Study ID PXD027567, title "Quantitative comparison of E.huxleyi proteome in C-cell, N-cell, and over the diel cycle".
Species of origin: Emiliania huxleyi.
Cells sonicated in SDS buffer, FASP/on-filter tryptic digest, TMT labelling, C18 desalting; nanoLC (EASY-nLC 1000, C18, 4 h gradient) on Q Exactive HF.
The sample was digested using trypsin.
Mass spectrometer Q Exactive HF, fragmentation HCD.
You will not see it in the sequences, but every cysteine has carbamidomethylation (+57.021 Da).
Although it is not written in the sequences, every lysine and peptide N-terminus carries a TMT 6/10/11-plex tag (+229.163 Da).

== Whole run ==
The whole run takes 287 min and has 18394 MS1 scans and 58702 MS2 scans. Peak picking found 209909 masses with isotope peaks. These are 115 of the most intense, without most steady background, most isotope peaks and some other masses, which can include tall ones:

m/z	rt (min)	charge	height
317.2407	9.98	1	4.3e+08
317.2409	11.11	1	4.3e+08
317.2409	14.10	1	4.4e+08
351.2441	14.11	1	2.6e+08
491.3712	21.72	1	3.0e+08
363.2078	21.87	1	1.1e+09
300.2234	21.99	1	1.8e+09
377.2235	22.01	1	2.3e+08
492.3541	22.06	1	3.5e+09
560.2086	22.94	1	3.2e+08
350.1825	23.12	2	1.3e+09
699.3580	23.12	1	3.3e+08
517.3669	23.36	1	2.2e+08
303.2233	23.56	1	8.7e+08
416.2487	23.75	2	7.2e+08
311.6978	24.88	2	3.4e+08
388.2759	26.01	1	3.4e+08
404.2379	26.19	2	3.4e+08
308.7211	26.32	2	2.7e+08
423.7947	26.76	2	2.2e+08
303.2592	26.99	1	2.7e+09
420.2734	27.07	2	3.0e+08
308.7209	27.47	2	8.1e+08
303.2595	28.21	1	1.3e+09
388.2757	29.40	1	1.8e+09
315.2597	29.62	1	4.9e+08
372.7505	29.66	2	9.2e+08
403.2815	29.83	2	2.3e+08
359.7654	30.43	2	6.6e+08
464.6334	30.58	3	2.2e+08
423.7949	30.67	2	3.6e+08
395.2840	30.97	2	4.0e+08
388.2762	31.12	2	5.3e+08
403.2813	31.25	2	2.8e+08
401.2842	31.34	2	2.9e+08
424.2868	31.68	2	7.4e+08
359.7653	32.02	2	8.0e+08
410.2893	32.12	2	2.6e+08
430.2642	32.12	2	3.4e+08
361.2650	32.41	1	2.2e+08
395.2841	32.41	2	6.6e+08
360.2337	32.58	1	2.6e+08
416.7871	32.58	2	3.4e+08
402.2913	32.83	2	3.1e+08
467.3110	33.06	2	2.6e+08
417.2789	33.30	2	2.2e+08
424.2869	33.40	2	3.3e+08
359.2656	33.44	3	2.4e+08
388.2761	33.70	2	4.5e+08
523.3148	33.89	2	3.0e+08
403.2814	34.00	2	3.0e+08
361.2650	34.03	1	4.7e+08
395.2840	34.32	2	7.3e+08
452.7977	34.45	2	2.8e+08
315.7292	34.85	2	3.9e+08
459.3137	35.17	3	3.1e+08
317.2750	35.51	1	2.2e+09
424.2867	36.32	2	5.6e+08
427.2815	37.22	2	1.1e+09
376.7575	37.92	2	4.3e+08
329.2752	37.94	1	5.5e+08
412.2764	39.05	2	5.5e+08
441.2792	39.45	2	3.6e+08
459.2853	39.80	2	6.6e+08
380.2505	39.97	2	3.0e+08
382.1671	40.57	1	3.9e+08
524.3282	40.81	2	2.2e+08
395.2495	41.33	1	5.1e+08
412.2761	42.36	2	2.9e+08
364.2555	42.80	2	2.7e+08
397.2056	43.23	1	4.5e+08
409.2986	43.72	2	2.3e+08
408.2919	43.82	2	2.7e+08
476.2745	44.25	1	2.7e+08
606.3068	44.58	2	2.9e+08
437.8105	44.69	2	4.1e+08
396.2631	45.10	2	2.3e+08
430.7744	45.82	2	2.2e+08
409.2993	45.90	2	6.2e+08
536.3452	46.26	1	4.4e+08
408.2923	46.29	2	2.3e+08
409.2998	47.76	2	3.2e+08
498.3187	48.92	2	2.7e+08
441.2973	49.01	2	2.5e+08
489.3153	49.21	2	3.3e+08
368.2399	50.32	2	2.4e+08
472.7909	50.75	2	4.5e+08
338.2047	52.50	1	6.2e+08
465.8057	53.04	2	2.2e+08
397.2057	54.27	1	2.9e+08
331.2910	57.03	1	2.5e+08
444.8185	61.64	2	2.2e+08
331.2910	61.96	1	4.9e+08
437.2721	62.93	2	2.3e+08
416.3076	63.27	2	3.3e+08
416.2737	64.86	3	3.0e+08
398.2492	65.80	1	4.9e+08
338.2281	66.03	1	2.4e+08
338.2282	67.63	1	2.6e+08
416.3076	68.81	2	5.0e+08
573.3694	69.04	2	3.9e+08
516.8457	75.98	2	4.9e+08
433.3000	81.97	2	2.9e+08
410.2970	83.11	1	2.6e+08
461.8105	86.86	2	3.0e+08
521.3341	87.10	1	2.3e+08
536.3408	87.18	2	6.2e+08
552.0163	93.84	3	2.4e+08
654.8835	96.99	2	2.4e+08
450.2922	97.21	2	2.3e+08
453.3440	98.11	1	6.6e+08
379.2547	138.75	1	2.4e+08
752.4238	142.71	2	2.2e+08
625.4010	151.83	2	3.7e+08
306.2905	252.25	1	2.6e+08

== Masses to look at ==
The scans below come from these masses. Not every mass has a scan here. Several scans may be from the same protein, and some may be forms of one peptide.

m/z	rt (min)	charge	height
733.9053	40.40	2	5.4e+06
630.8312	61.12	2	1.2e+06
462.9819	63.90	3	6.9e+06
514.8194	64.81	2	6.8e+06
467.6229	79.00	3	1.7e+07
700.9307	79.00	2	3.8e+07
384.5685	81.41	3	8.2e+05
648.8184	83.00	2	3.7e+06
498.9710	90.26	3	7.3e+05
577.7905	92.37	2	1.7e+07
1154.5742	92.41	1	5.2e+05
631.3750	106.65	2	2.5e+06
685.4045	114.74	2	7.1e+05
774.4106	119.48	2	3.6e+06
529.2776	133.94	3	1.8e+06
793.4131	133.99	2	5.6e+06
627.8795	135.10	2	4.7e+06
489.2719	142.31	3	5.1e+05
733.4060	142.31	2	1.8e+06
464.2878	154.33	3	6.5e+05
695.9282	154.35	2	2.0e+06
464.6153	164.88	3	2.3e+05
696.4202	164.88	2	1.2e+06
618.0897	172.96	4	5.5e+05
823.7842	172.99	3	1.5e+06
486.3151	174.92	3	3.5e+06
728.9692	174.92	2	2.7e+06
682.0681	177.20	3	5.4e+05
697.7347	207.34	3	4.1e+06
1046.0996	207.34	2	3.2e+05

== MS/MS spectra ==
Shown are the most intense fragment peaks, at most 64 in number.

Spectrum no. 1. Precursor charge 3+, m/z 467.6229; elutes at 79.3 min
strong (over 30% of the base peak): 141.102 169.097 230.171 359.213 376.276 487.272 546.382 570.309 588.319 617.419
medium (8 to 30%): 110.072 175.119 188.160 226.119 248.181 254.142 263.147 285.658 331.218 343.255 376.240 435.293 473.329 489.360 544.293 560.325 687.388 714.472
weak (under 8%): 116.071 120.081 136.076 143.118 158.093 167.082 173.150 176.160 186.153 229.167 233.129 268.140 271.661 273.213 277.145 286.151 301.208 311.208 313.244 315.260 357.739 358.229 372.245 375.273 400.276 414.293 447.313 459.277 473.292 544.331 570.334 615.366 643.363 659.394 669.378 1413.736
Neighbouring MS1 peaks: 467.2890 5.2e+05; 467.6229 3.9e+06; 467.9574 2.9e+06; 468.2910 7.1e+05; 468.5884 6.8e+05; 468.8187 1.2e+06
Annotation: {"internal PA-CO": 141.102, "internal PA": 169.097, "internal PAG": 226.119, "intact tag": 230.171, "a1": 331.218, "y5^2": 357.739, "b1": 359.213, "y1": 376.276, "a2": 459.277, "b2": 487.272, "y2": 489.360, "y3": 546.382, "a3": 560.325, "b3-H2O": 570.309, "b3": 588.319, "y4": 617.419, "a4": 659.394, "b4-H2O": 669.378, "b4": 687.388, "y5": 714.472}
Best candidate: EQTVPAGLK
Probability: 99%
Alternatives: none in contention
From: Cytochrome f (petA, Q4G3D7)

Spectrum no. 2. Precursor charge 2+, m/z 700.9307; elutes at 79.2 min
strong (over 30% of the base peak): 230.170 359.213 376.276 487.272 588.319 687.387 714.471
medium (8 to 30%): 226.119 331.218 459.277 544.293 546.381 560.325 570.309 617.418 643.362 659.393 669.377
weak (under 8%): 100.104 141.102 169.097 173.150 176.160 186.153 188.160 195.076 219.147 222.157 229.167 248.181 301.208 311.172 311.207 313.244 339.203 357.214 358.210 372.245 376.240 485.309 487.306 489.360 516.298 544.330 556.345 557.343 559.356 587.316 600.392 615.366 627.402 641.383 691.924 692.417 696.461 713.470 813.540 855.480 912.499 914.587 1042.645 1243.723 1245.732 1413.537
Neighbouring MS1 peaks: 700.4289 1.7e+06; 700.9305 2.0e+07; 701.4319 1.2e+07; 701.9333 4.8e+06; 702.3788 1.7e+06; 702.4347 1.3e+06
Same neutral mass as scan 1, at another charge and at about the same time. Recurring here: that scan's b2, b3, b4, y1, y2, y3, y4 and y5.
Annotation: {"internal PA-CO": 141.102, "internal PA": 169.097, "internal PAG": 226.119, "intact tag": 230.170, "a1": 331.218, "internal PAGL": 339.203, "b1": 359.213, "y1": 376.276, "a2": 459.277, "b2": 487.272, "y2": 489.360, "y3": 546.381, "a3": 560.325, "b3-H2O": 570.309, "b3": 588.319, "y4-NH3": 600.392, "y4": 617.418, "a4": 659.393, "b4-H2O": 669.377, "b4": 687.387, "parent-H2O^2": 691.924, "parent-NH3^2": 692.417, "y5": 714.471, "y6": 813.540, "b6": 855.480, "b7": 912.499, "y7": 914.587, "y8": 1042.645}
Best candidate: EQTVPAGLK
Probability: 99%
Alternatives: none in contention
From: Cytochrome f (petA, Q4G3D7)

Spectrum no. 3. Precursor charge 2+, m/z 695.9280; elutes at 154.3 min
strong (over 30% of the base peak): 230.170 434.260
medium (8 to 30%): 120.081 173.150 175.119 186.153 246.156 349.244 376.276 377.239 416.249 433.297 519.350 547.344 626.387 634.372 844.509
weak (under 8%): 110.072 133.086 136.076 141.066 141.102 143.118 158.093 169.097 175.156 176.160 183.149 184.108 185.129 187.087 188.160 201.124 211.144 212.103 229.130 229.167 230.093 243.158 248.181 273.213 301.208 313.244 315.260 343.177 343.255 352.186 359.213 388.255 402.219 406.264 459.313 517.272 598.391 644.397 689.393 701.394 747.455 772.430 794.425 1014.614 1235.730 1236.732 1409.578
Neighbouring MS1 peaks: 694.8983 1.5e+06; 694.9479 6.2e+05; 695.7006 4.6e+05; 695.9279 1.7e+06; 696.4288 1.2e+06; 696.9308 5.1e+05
Annotation: {"F immonium": 120.081, "internal LP-CO": 183.149, "internal LS": 201.124, "internal LP": 211.144, "intact tag": 230.170, "a1": 349.244, "y1": 376.276, "b1": 377.239, "a2": 406.264, "b2-H2O": 416.249, "y2": 433.297, "b2": 434.260, "a3": 519.350, "b3": 547.344, "b4-H2O": 626.387, "y4": 634.372, "b4": 644.397, "y5": 747.455, "b6": 844.509, "y8": 1014.614}
Best candidate: FGLPLSNGK
Probability: 99%
Alternatives: none in contention
From: CCAAT-binding factor domain-containing protein (EHUX00137_LOCUS17828, A0A7S3SBL5)

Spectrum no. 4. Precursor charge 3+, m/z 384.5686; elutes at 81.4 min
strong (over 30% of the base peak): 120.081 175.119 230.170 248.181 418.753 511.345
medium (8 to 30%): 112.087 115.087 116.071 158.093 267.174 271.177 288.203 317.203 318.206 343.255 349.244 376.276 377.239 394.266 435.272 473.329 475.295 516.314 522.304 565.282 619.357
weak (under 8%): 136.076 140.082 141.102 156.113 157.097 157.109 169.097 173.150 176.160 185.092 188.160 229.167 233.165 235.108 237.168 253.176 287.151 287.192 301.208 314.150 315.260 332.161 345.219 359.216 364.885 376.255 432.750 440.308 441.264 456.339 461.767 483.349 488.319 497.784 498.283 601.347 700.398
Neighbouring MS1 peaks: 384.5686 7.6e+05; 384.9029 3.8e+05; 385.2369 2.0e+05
Annotation: {"R-NH3 immonium": 112.087, "F immonium": 120.081, "y1-H2O": 157.109, "y1-NH3": 158.093, "y1": 175.119, "intact tag": 230.170, "b2^2": 267.174, "y2-NH3": 271.177, "y2": 288.203, "internal PSF-H2O": 314.150, "internal PSF": 332.161, "a1": 349.244, "b4^2": 359.216, "b1": 377.239, "b5^2": 432.750, "y3": 435.272, "b2-NH3": 516.314, "y4": 522.304, "y5-H2O": 601.347, "y5": 619.357, "b4-NH3": 700.398}
Best candidate: FRPSFIR
Probability: 99%
Alternatives: none in contention
From: EF-hand domain-containing protein (EMIHUDRAFT_455397, R1DHU1)

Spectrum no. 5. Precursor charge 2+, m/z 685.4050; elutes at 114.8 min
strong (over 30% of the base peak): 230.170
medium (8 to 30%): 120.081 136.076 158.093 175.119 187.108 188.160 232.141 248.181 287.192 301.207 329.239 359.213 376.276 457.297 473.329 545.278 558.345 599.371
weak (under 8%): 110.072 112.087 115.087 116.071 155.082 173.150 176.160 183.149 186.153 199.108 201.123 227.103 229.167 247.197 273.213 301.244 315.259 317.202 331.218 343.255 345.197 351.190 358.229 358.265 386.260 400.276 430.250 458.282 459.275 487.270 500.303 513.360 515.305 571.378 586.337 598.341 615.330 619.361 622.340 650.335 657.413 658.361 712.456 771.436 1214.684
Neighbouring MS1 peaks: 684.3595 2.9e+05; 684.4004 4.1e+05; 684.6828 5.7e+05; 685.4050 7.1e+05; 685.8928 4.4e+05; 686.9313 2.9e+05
Annotation: {"R-NH3 immonium": 112.087, "y1-NH3": 158.093, "y1": 175.119, "intact tag": 230.170, "y2": 232.141, "b1": 287.192, "a2": 358.265, "b2": 386.260, "b4": 500.303, "a5": 571.378, "b5": 599.371, "b6": 712.456, "y7": 771.436}
Best candidate: GVGGVLLSPEGR
Probability: 99%
Alternatives: none in contention
From: Fumarate reductase (EMIHUDRAFT_465828, R1CWN5)

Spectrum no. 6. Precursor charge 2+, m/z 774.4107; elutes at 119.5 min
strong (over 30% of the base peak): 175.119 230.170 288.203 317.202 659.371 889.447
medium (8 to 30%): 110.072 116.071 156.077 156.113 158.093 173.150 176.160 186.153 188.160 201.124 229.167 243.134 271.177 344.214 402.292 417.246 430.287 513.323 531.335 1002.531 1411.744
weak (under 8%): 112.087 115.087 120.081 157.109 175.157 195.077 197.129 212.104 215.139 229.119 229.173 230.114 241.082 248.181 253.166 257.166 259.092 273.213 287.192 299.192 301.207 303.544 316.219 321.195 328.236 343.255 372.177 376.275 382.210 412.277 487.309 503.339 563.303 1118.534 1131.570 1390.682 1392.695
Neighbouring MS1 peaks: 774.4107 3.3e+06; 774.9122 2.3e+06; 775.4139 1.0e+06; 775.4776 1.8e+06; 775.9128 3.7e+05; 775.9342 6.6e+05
Annotation: {"R-NH3 immonium": 112.087, "y1-H2O": 157.109, "y1-NH3": 158.093, "y1": 175.119, "internal LT-H2O": 197.129, "internal DL-CO": 201.124, "internal TQ-H2O": 212.104, "internal LT": 215.139, "internal DL": 229.119, "internal TQ": 230.114, "intact tag": 230.170, "internal EE-H2O": 241.082, "internal LE": 243.134, "internal EE": 259.092, "y2-NH3": 271.177, "y2": 288.203, "b1": 317.202, "internal LEE": 372.177, "a2": 402.292, "b2-H2O": 412.277, "y3": 417.246, "b2": 430.287, "a3": 503.339, "b3-H2O": 513.323, "b3": 531.335, "y5": 659.371, "b6": 889.447, "b7": 1002.531, "y9": 1118.534, "b8": 1131.570}
Best candidate: SLTQDDLEEIR
Probability: 99%
Alternatives: none in contention
From: EF-hand domain-containing protein (EHUX00137_LOCUS29195, A0A7S3SYH0)

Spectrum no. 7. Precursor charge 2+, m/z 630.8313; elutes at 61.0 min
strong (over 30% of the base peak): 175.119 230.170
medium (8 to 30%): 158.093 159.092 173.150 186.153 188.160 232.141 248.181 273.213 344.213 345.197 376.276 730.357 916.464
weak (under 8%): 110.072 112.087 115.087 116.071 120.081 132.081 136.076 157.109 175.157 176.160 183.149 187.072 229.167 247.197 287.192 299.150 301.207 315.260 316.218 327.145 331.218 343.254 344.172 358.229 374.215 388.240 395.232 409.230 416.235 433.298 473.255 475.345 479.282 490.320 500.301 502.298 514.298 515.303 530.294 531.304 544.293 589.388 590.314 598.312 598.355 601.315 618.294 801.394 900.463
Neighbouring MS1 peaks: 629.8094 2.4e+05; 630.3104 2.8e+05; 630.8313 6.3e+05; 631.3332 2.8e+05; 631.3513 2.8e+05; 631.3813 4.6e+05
Annotation: {"R-NH3 immonium": 112.087, "y1-H2O": 157.109, "y1-NH3": 158.093, "W immonium": 159.092, "y1": 175.119, "intact tag": 230.170, "y2-NH3": 344.172, "b1": 345.197, "a2": 388.240, "b2": 416.235, "b3": 473.255, "y4": 531.304, "b4": 544.293, "b5": 601.315, "b6": 730.357, "b7": 801.394, "b8": 900.463, "y9": 916.464}
Best candidate: DAGAGEAVWR
Probability: 99%
Alternatives: none in contention
From: EF-hand domain-containing protein (EMIHUDRAFT_455397, R1DHU1)

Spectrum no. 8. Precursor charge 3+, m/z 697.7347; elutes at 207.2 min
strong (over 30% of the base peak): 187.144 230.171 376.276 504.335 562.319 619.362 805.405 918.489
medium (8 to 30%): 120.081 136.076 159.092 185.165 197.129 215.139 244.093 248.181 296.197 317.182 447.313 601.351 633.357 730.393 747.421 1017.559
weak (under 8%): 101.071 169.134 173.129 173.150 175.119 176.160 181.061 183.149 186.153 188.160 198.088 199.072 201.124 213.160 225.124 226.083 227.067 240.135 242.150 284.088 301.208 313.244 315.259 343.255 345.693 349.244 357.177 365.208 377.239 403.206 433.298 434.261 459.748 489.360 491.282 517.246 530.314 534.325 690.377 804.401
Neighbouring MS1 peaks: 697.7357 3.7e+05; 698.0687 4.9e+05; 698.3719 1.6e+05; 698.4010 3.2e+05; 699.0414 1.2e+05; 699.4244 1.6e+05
Annotation: {"Q immonium": 101.071, "F immonium": 120.081, "internal LV-CO": 185.165, "internal LT-CO": 187.144, "internal LT-H2O": 197.129, "internal LV": 213.160, "internal LT": 215.139, "intact tag": 230.171, "internal LQ": 242.150, "internal QD": 244.093, "a1": 349.244, "internal LQD": 357.177, "y5-H2O^2": 365.208, "y1": 376.276, "b1": 377.239, "b2": 434.261, "y2": 447.313, "b3": 491.282, "y3": 504.335, "a4": 534.325, "b4": 562.319, "y4-H2O": 601.351, "y4": 619.362, "b5": 633.357, "b6": 690.377, "y5-NH3": 730.393, "y5": 747.421, "b7": 805.405, "b8": 918.489, "b9": 1017.559}
Best candidate: FGGAAGDLVLTLQDGAK
Probability: 99%
Alternatives: none in contention
From: YdbS-like PH domain-containing protein (EMIHUDRAFT_47434, R1F9V0)

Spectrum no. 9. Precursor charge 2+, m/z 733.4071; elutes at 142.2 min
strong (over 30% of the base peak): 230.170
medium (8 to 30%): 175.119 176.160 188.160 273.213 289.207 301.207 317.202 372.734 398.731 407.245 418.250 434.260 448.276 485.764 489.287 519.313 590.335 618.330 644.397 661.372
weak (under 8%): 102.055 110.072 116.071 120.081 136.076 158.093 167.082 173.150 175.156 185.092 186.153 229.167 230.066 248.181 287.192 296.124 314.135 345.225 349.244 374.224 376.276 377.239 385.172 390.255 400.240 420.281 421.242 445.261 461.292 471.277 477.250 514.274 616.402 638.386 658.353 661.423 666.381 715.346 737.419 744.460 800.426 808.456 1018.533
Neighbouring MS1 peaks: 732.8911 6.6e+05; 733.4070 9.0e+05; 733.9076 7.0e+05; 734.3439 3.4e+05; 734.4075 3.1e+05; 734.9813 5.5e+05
Annotation: {"E immonium": 102.055, "F immonium": 120.081, "y1-NH3": 158.093, "y1": 175.119, "intact tag": 230.170, "a1": 273.213, "internal PSE-H2O": 296.124, "b1": 301.207, "internal PSE": 314.135, "y3": 345.225, "internal APSE": 385.172, "a2": 420.281, "b2": 448.276, "b3": 519.313, "a4": 638.386, "y6": 658.353, "b4": 666.381, "b5": 737.419, "y8": 800.426, "b6": 808.456, "y10": 1018.533}
Best candidate: AFAFAAPSEAVR
Probability: 99%
Alternatives: none in contention
From: EF-hand domain-containing protein (EMIHUDRAFT_455397, R1DHU1)

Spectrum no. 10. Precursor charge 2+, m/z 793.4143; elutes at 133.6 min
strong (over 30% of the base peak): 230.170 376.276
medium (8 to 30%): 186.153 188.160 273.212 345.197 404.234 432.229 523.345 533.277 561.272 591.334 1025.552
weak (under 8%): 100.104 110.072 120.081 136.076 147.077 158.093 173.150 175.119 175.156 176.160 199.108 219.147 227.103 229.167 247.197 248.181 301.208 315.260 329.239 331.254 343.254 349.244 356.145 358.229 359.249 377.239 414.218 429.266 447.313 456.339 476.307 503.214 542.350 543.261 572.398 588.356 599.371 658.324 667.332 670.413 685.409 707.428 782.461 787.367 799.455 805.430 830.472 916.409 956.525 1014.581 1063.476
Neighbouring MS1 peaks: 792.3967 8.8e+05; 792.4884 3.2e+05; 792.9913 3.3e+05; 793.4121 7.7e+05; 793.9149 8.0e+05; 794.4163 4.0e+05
Annotation: {"F immonium": 120.081, "intact tag": 230.170, "b1": 345.197, "internal EPE": 356.145, "y1-NH3": 359.249, "y1": 376.276, "a2": 404.234, "b2-H2O": 414.218, "b2": 432.229, "internal PEEF": 503.214, "y2": 523.345, "a3": 533.277, "b3-H2O": 543.261, "b3": 561.272, "b4": 658.324, "y3": 670.413, "b5": 787.367, "y4": 799.455, "b6": 916.409, "y6": 1025.552, "b7": 1063.476}
Best candidate: DSEPEEFFK
Probability: 99%
Alternatives: none in contention
From: Uncharacterized protein (EHUX00137_LOCUS16985, A0A7S3SA60)

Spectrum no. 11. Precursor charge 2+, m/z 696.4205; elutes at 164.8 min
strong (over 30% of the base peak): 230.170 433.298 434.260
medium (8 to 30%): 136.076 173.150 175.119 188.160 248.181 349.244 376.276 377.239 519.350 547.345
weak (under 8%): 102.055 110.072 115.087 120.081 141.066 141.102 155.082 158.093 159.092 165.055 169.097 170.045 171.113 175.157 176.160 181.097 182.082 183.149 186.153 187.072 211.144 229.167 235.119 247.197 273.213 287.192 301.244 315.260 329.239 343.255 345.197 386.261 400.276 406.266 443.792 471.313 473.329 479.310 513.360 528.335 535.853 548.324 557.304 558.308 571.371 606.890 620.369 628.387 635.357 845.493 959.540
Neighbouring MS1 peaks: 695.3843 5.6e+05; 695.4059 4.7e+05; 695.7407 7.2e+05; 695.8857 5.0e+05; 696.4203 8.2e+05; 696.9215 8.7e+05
Against scan 3, the neutral mass is about 0.98 Da heavier. The peaks in common include scan 3's b1, b2, b3, y1 and y2. Moved by the same mass: scan 3's y4 to 635.357.
Annotation: {"F immonium": 120.081, "internal GL": 171.113, "internal LP-CO": 183.149, "internal LP": 211.144, "intact tag": 230.170, "a1": 349.244, "y1": 376.276, "b1": 377.239, "a2": 406.266, "y2": 433.298, "b2": 434.260, "a3": 519.350, "b3": 547.345, "y3": 548.324, "y4": 635.357, "y6": 845.493, "b7": 959.540}
Best candidate: FGLPLSN[Deamidated]GK
Probability: 99%
Alternatives: none in contention
From: CCAAT-binding factor domain-containing protein (EHUX00137_LOCUS17828, A0A7S3SBL5)

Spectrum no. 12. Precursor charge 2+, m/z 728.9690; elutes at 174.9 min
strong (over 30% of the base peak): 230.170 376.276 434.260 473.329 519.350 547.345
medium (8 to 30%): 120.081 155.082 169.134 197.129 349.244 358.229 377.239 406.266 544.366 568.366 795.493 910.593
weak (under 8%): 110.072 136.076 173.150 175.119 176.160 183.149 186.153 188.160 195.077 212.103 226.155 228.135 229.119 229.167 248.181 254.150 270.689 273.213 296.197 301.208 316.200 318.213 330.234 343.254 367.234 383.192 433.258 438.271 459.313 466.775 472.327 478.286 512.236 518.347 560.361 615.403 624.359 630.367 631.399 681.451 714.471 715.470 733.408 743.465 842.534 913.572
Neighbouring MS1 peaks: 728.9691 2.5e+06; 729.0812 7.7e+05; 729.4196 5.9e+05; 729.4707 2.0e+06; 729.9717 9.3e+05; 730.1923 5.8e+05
Annotation: {"F immonium": 120.081, "internal PV-CO": 169.134, "internal PV": 197.129, "intact tag": 230.170, "internal PVV": 296.197, "a1": 349.244, "internal GIPV": 367.234, "y1": 376.276, "b1": 377.239, "a2": 406.266, "b2": 434.260, "internal PVVAA": 438.271, "y2": 473.329, "a3": 519.350, "y3": 544.366, "b3": 547.345, "y4": 615.403, "y5": 714.471, "a5": 715.470, "b5": 743.465, "b6": 842.534, "y7": 910.593, "b7": 913.572}
Best candidate: FGIPVVAAPK
Probability: 99%
Alternatives: none in contention
From: CCAAT-binding factor domain-containing protein (EHUX00137_LOCUS17828, A0A7S3SBL5)

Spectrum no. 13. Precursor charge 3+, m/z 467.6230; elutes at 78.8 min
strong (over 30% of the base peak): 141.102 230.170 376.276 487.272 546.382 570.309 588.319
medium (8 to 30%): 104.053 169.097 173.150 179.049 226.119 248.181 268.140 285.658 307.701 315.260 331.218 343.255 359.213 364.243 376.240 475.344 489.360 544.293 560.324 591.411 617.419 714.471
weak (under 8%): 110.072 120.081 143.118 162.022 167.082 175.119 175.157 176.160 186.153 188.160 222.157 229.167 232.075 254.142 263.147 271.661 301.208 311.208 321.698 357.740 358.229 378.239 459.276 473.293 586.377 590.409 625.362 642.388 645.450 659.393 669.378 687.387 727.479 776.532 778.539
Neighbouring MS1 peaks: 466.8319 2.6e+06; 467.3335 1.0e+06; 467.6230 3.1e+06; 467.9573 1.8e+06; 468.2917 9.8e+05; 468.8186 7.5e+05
Same precursor as scan 1. Recurring here: that scan's b3, b4, y1, y2, y3, y4, y5 and y5^2.
Annotation: {"internal PA-CO": 141.102, "internal PA": 169.097, "internal PAG": 226.119, "intact tag": 230.170, "a1": 331.218, "y5^2": 357.740, "b1": 359.213, "y1": 376.276, "a2": 459.276, "b2": 487.272, "y2": 489.360, "y3": 546.382, "a3": 560.324, "b3-H2O": 570.309, "b3": 588.319, "y4": 617.419, "a4": 659.393, "b4-H2O": 669.378, "b4": 687.387, "y5": 714.471}
Best candidate: EQTVPAGLK
Probability: 99%
Alternatives: none in contention
From: Cytochrome f (petA, Q4G3D7)

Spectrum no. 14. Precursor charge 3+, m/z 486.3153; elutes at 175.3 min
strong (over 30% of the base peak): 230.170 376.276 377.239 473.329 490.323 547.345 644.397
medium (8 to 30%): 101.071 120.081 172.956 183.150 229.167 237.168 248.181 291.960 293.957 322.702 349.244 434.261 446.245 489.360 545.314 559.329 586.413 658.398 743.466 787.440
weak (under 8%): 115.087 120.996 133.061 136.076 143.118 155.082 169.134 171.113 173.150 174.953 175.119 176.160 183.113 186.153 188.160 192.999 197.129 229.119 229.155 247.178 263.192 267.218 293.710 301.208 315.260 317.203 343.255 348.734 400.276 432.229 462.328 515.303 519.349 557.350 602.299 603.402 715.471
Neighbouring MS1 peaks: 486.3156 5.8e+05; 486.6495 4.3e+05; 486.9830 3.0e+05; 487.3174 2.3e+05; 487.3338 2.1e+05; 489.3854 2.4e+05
Same neutral mass as scan 12, at another charge and at about the same time. The peaks in common include scan 12's b1, b2, b3, b5, y1 and y2.
Annotation: {"F immonium": 120.081, "intact tag": 230.170, "y2^2": 237.168, "a1": 349.244, "y1": 376.276, "b1": 377.239, "b2": 434.261, "y2": 473.329, "a3": 519.349, "b3": 547.345, "b4": 644.397, "a5": 715.471, "b5": 743.466}
Best candidate: FGIPVVAAPK
Probability: 50%
Alternatives: FLPGVQPLK (confidence 50%)
The evidence is split between these peptides.
From: CCAAT-binding factor domain-containing protein (EHUX00137_LOCUS17828, A0A7S3SBL5), if the peptide is right

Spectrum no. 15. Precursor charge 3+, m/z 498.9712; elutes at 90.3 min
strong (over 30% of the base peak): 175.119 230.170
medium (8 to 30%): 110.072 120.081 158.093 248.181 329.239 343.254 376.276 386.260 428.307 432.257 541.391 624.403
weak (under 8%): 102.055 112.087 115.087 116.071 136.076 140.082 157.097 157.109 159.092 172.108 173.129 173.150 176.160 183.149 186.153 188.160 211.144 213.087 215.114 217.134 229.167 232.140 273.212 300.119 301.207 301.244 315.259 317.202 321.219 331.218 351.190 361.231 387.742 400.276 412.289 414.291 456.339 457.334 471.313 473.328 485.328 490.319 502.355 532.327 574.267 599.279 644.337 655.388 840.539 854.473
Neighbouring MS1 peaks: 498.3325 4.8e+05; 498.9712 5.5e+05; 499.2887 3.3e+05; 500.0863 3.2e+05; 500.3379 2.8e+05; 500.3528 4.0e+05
Annotation: nothing assigned
Best candidate: unknown

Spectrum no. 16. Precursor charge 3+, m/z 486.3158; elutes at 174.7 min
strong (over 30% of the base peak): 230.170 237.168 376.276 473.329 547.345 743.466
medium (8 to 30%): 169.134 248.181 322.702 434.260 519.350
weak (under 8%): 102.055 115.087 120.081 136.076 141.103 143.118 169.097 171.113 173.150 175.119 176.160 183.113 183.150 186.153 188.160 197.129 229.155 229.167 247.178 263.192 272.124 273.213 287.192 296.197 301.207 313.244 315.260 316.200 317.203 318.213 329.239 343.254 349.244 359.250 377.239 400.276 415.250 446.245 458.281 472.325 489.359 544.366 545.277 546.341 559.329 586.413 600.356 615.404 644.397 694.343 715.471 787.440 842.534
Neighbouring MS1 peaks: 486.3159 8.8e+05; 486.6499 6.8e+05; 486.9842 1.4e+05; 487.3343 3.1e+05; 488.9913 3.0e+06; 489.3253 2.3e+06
Same neutral mass as scan 12, at another charge and at about the same time. The peaks in common include that scan's b2, b3, b5, b6, y1, y2, y3 and y4.
Annotation: {"F immonium": 120.081, "internal AP-CO": 141.103, "internal GI-CO": 143.118, "internal AP": 169.097, "internal PV-CO": 169.134, "internal GI": 171.113, "internal PV": 197.129, "intact tag": 230.170, "y2^2": 237.168, "internal PVV": 296.197, "a1": 349.244, "y1-NH3": 359.250, "y1": 376.276, "b1": 377.239, "b2": 434.260, "y2": 473.329, "a3": 519.350, "y3": 544.366, "b3": 547.345, "y4": 615.404, "b4": 644.397, "a5": 715.471, "b5": 743.466, "b6": 842.534}
Best candidate: FGIPVVAAPK
Probability: 99%
Alternatives: none in contention
From: CCAAT-binding factor domain-containing protein (EHUX00137_LOCUS17828, A0A7S3SBL5)

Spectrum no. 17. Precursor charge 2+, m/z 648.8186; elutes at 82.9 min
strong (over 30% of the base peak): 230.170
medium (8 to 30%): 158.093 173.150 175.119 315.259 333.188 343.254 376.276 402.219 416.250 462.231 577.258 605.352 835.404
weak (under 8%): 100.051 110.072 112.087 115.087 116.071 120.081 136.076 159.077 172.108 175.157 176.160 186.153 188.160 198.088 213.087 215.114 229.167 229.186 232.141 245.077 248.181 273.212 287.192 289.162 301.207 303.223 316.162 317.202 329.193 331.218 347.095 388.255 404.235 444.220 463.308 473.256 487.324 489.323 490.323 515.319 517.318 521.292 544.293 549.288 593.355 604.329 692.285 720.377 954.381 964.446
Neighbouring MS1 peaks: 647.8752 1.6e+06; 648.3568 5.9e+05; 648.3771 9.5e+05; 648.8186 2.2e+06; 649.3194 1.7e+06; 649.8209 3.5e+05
Annotation: {"R-NH3 immonium": 112.087, "F immonium": 120.081, "y1-NH3": 158.093, "y1": 175.119, "y2-NH3": 215.114, "intact tag": 230.170, "y2": 232.141, "a1": 315.259, "y3-NH3": 316.162, "y3": 333.188, "b1": 343.254, "y4-H2O": 444.220, "y4": 462.231, "b2": 490.323, "y5": 577.258, "b3": 605.352, "y6": 692.285, "b4": 720.377, "b5": 835.404, "y8": 954.381, "b6": 964.446}
Best candidate: LFDDDETGR
Probability: 99%
Alternatives: none in contention
From: EF-hand domain-containing protein (EHUX00137_LOCUS29195, A0A7S3SYH0)

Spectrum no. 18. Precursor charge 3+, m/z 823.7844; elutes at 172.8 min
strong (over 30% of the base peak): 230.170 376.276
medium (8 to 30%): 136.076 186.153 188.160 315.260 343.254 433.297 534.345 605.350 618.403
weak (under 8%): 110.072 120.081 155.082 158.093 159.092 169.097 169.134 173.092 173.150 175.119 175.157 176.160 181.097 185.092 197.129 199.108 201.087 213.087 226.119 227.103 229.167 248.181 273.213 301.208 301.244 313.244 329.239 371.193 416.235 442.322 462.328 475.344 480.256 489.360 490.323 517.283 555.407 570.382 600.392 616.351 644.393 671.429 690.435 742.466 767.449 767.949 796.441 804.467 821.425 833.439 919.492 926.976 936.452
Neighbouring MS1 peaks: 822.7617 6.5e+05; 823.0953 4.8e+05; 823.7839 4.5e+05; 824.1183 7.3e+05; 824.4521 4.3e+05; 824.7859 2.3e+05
Annotation: {"F immonium": 120.081, "intact tag": 230.170, "a1": 315.260, "b1": 343.254, "y1": 376.276, "a2": 462.328, "y2": 489.360, "b2": 490.323, "y3-H2O": 600.392, "b3": 605.350, "y3": 618.403, "y10^2": 767.449, "y10^2 iso1": 767.949, "y5": 804.467, "b5": 821.425, "b11^2": 833.439, "y6": 919.492, "b6": 936.452}
Best candidate: LFDTDDSGKIDADELK
Probability: 99%
Alternatives: none in contention
From: EF-hand domain-containing protein (EHUX00137_LOCUS29195, A0A7S3SYH0)

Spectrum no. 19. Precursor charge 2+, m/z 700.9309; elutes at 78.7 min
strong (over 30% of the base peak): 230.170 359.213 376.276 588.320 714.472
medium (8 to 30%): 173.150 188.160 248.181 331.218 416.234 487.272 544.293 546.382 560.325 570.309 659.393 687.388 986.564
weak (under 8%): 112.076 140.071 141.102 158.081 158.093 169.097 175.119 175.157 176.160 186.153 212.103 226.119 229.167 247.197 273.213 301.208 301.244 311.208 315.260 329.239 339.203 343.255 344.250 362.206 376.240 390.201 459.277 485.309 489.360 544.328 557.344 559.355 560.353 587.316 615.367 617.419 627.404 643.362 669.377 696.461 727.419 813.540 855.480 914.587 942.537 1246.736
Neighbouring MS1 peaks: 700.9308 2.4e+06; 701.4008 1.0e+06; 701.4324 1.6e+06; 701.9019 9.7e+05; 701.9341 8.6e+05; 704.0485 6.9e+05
Same neutral mass as scan 13, at another charge and at about the same time. The peaks in common include that scan's b2, b3, b4, y1, y2, y3, y4 and y5.
Annotation: {"internal PA-CO": 141.102, "internal PA": 169.097, "internal PAG": 226.119, "intact tag": 230.170, "a1": 331.218, "internal PAGL": 339.203, "b1": 359.213, "y1": 376.276, "a2": 459.277, "b2": 487.272, "y2": 489.360, "y3": 546.382, "a3": 560.325, "b3-H2O": 570.309, "b3": 588.320, "y4": 617.419, "a4": 659.393, "b4-H2O": 669.377, "b4": 687.388, "y5": 714.472, "y6": 813.540, "b6": 855.480, "y7": 914.587}
Best candidate: EQTVPAGLK
Probability: 99%
Alternatives: none in contention
From: Cytochrome f (petA, Q4G3D7)

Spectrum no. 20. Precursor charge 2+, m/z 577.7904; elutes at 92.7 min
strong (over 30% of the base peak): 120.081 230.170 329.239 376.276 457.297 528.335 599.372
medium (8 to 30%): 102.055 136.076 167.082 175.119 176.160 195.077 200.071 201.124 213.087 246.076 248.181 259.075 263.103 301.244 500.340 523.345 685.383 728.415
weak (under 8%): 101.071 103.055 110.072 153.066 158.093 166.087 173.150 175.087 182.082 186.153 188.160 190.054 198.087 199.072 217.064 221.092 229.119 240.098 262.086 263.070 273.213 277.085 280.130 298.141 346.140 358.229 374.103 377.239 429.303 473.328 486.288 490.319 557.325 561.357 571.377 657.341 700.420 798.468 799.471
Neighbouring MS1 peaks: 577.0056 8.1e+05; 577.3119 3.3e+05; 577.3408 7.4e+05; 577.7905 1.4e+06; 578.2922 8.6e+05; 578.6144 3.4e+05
Annotation: {"Q immonium": 101.071, "E immonium": 102.055, "F immonium": 120.081, "y1": 166.087, "intact tag": 230.170, "y2-NH3": 263.103, "y2": 280.130, "a1": 301.244, "b1": 329.239, "a2": 429.303, "b2": 457.297, "a3": 500.340, "b3": 528.335, "a4": 571.377, "b4": 599.372, "a5": 700.420, "b5": 728.415}
Best candidate: VQAAEM[Oxidation]NF
Probability: 99%
Alternatives: none in contention
From: Cytochrome f (petA, Q4G3D7)

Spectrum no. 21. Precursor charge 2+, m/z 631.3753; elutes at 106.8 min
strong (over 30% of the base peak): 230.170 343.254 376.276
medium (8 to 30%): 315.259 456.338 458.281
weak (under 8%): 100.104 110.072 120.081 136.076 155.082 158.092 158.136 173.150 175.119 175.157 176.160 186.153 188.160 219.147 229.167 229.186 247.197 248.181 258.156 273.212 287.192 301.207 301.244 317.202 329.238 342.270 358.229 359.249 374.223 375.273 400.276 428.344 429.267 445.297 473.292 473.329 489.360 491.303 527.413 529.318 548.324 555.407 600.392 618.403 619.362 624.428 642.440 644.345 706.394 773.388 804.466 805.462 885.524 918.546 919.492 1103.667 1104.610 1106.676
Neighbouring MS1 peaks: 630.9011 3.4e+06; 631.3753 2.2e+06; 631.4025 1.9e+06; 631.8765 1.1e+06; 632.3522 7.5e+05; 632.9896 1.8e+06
Relative to scan 18, this peptide measures about 1207.60 Da lighter. The peaks in common include scan 18's b1, y1, y2, y3, y5 and y6.
Annotation: {"intact tag": 230.170, "a1": 315.259, "b1": 343.254, "y1-NH3": 359.249, "y1": 376.276, "b2": 458.281, "y2": 489.360, "b3": 529.318, "y3-H2O": 600.392, "y3": 618.403, "b4": 644.345, "b5": 773.388, "y5": 804.466, "y6": 919.492}
Best candidate: IDADELK
Probability: 98%
Alternatives: none in contention
From: EF-hand domain-containing protein (EHUX00137_LOCUS29195, A0A7S3SYH0)
Probably mixed in: LLVSAGDK, charge 2, m/z 630.90; its peaks: b2 456.338, y2 491.303, y3 548.324, b3 555.407, y4 619.362, b4 642.440, y5 706.394, y6 805.462, b7 885.524, y7 918.546

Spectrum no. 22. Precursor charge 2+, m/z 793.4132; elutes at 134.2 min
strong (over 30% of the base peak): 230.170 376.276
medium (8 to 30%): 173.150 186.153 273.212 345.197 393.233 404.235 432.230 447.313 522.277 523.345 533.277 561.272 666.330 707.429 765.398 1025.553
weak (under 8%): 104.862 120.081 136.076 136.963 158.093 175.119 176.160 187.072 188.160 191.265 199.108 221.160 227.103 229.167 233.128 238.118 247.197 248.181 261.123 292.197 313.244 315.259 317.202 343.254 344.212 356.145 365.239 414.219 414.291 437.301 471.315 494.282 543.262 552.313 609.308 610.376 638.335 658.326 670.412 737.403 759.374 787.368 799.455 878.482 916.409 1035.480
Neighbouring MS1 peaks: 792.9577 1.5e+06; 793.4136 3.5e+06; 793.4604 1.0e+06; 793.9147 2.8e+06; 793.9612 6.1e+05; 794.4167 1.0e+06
The same precursor as scan 10. The peaks in common include that scan's b4, b5, b6, y1, y2, y3, y4 and y6.
Annotation: {"F immonium": 120.081, "intact tag": 230.170, "a1": 317.202, "b1": 345.197, "internal EPE": 356.145, "y1": 376.276, "a2": 404.235, "b2-H2O": 414.219, "b2": 432.230, "y2": 523.345, "a3": 533.277, "b3-H2O": 543.262, "b3": 561.272, "b4": 658.326, "y3": 670.412, "a5": 759.374, "b5": 787.368, "y4": 799.455, "b6": 916.409, "y6": 1025.553}
Best candidate: DSEPEEFFK
Probability: 99%
Alternatives: none in contention
From: Uncharacterized protein (EHUX00137_LOCUS16985, A0A7S3SA60)
Probably mixed in: YESGVIPYAK, charge 2, m/z 792.96; its peaks: y2 447.313, b2 522.277, b3 609.308, y3 610.376, b4 666.330, y4 707.429, b5 765.398, b6 878.482

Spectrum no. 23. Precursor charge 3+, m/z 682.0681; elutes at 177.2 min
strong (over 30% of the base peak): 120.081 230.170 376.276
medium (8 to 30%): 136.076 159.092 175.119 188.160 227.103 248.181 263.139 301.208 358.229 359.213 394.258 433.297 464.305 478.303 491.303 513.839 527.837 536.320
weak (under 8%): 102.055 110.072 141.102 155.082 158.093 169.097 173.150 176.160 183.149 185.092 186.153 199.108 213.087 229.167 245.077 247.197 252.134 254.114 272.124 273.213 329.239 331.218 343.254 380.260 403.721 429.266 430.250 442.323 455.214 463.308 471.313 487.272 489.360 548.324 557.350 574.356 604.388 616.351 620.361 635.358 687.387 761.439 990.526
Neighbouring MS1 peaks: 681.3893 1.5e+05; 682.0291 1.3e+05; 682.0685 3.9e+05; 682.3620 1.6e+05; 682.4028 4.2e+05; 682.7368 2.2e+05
Annotation: {"E immonium": 102.055, "F immonium": 120.081, "y1-NH3": 158.093, "y1": 175.119, "intact tag": 230.170, "a1": 331.218, "b1": 359.213, "b3^2": 394.258, "b2": 430.250, "internal PELD": 455.214, "b5^2": 478.303, "b6^2": 527.837, "y4": 536.320, "y8": 990.526}
Best candidate: EAKPAVPELDTFLR
Probability: 99%
Alternatives: none in contention
From: EF-hand domain-containing protein (EMIHUDRAFT_455397, R1DHU1)

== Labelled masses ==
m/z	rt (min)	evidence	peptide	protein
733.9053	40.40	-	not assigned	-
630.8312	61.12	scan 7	DAGAGEAVWR	EF-hand domain-containing protein (R1DHU1)
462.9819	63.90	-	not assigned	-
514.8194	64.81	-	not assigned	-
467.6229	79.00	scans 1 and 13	EQTVPAGLK	petA
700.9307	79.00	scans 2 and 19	EQTVPAGLK	petA
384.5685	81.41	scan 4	FRPSFIR	EF-hand domain-containing protein (R1DHU1)
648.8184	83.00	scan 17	LFDDDETGR	EF-hand domain-containing protein (A0A7S3SYH0)
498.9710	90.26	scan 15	not assigned	-
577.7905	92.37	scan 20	VQAAEM[Oxidation]NF	petA
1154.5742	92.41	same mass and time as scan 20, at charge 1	VQAAEM[Oxidation]NF	petA
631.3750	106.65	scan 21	IDADELK	EF-hand domain-containing protein (A0A7S3SYH0)
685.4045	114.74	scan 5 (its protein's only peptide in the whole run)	GVGGVLLSPEGR	Fumarate reductase (R1CWN5) (rests on one peptide)
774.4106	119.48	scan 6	SLTQDDLEEIR	EF-hand domain-containing protein (A0A7S3SYH0)
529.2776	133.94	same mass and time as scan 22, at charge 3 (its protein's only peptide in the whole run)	DSEPEEFFK	Uncharacterized protein (A0A7S3SA60) (rests on one peptide)
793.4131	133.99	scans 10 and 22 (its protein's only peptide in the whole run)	DSEPEEFFK	Uncharacterized protein (A0A7S3SA60) (rests on one peptide)
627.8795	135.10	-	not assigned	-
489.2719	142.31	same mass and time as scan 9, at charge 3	AFAFAAPSEAVR	EF-hand domain-containing protein (R1DHU1)
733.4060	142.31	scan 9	AFAFAAPSEAVR	EF-hand domain-containing protein (R1DHU1)
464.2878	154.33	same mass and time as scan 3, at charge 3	FGLPLSNGK	CCAAT-binding factor domain-containing protein (A0A7S3SBL5)
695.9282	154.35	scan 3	FGLPLSNGK	CCAAT-binding factor domain-containing protein (A0A7S3SBL5)
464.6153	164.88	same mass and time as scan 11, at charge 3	FGLPLSN[Deamidated]GK	CCAAT-binding factor domain-containing protein (A0A7S3SBL5)
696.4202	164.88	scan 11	FGLPLSN[Deamidated]GK	CCAAT-binding factor domain-containing protein (A0A7S3SBL5)
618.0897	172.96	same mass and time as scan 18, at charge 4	LFDTDDSGKIDADELK	EF-hand domain-containing protein (A0A7S3SYH0)
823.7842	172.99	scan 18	LFDTDDSGKIDADELK	EF-hand domain-containing protein (A0A7S3SYH0)
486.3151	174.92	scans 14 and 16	FGIPVVAAPK	CCAAT-binding factor domain-containing protein (A0A7S3SBL5)
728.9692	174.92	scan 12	FGIPVVAAPK	CCAAT-binding factor domain-containing protein (A0A7S3SBL5)
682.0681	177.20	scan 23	EAKPAVPELDTFLR	EF-hand domain-containing protein (R1DHU1)
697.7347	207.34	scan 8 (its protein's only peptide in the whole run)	FGGAAGDLVLTLQDGAK	YdbS-like PH domain-containing protein (R1F9V0) (rests on one peptide)
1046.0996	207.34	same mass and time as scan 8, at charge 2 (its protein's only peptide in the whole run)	FGGAAGDLVLTLQDGAK	YdbS-like PH domain-containing protein (R1F9V0) (rests on one peptide)

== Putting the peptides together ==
- Scans 1, 2, 13, 19 and 20: 2 peptides of Cytochrome f (petA, Q4G3D7). These scans cover residues 231-239 and 305-312 of its 312 residues.
- Scans 3, 11, 12 and 16: 2 peptides of CCAAT-binding factor domain-containing protein (EHUX00137_LOCUS17828, A0A7S3SBL5). These scans cover residues 43-52 and 65-73 of its 605 residues. Scan 14 may belong here too.
- Scans 4, 7, 9 and 23: 4 peptides of EF-hand domain-containing protein (EMIHUDRAFT_455397, R1DHU1). These scans cover residues 433-444, 479-488, 490-496 and 651-664 of its 864 residues.
- Scans 6, 17, 18 and 21: 4 peptides of EF-hand domain-containing protein (EHUX00137_LOCUS29195, A0A7S3SYH0). These scans cover residues 32-42, 47-62 and 120-128 of its 199 residues.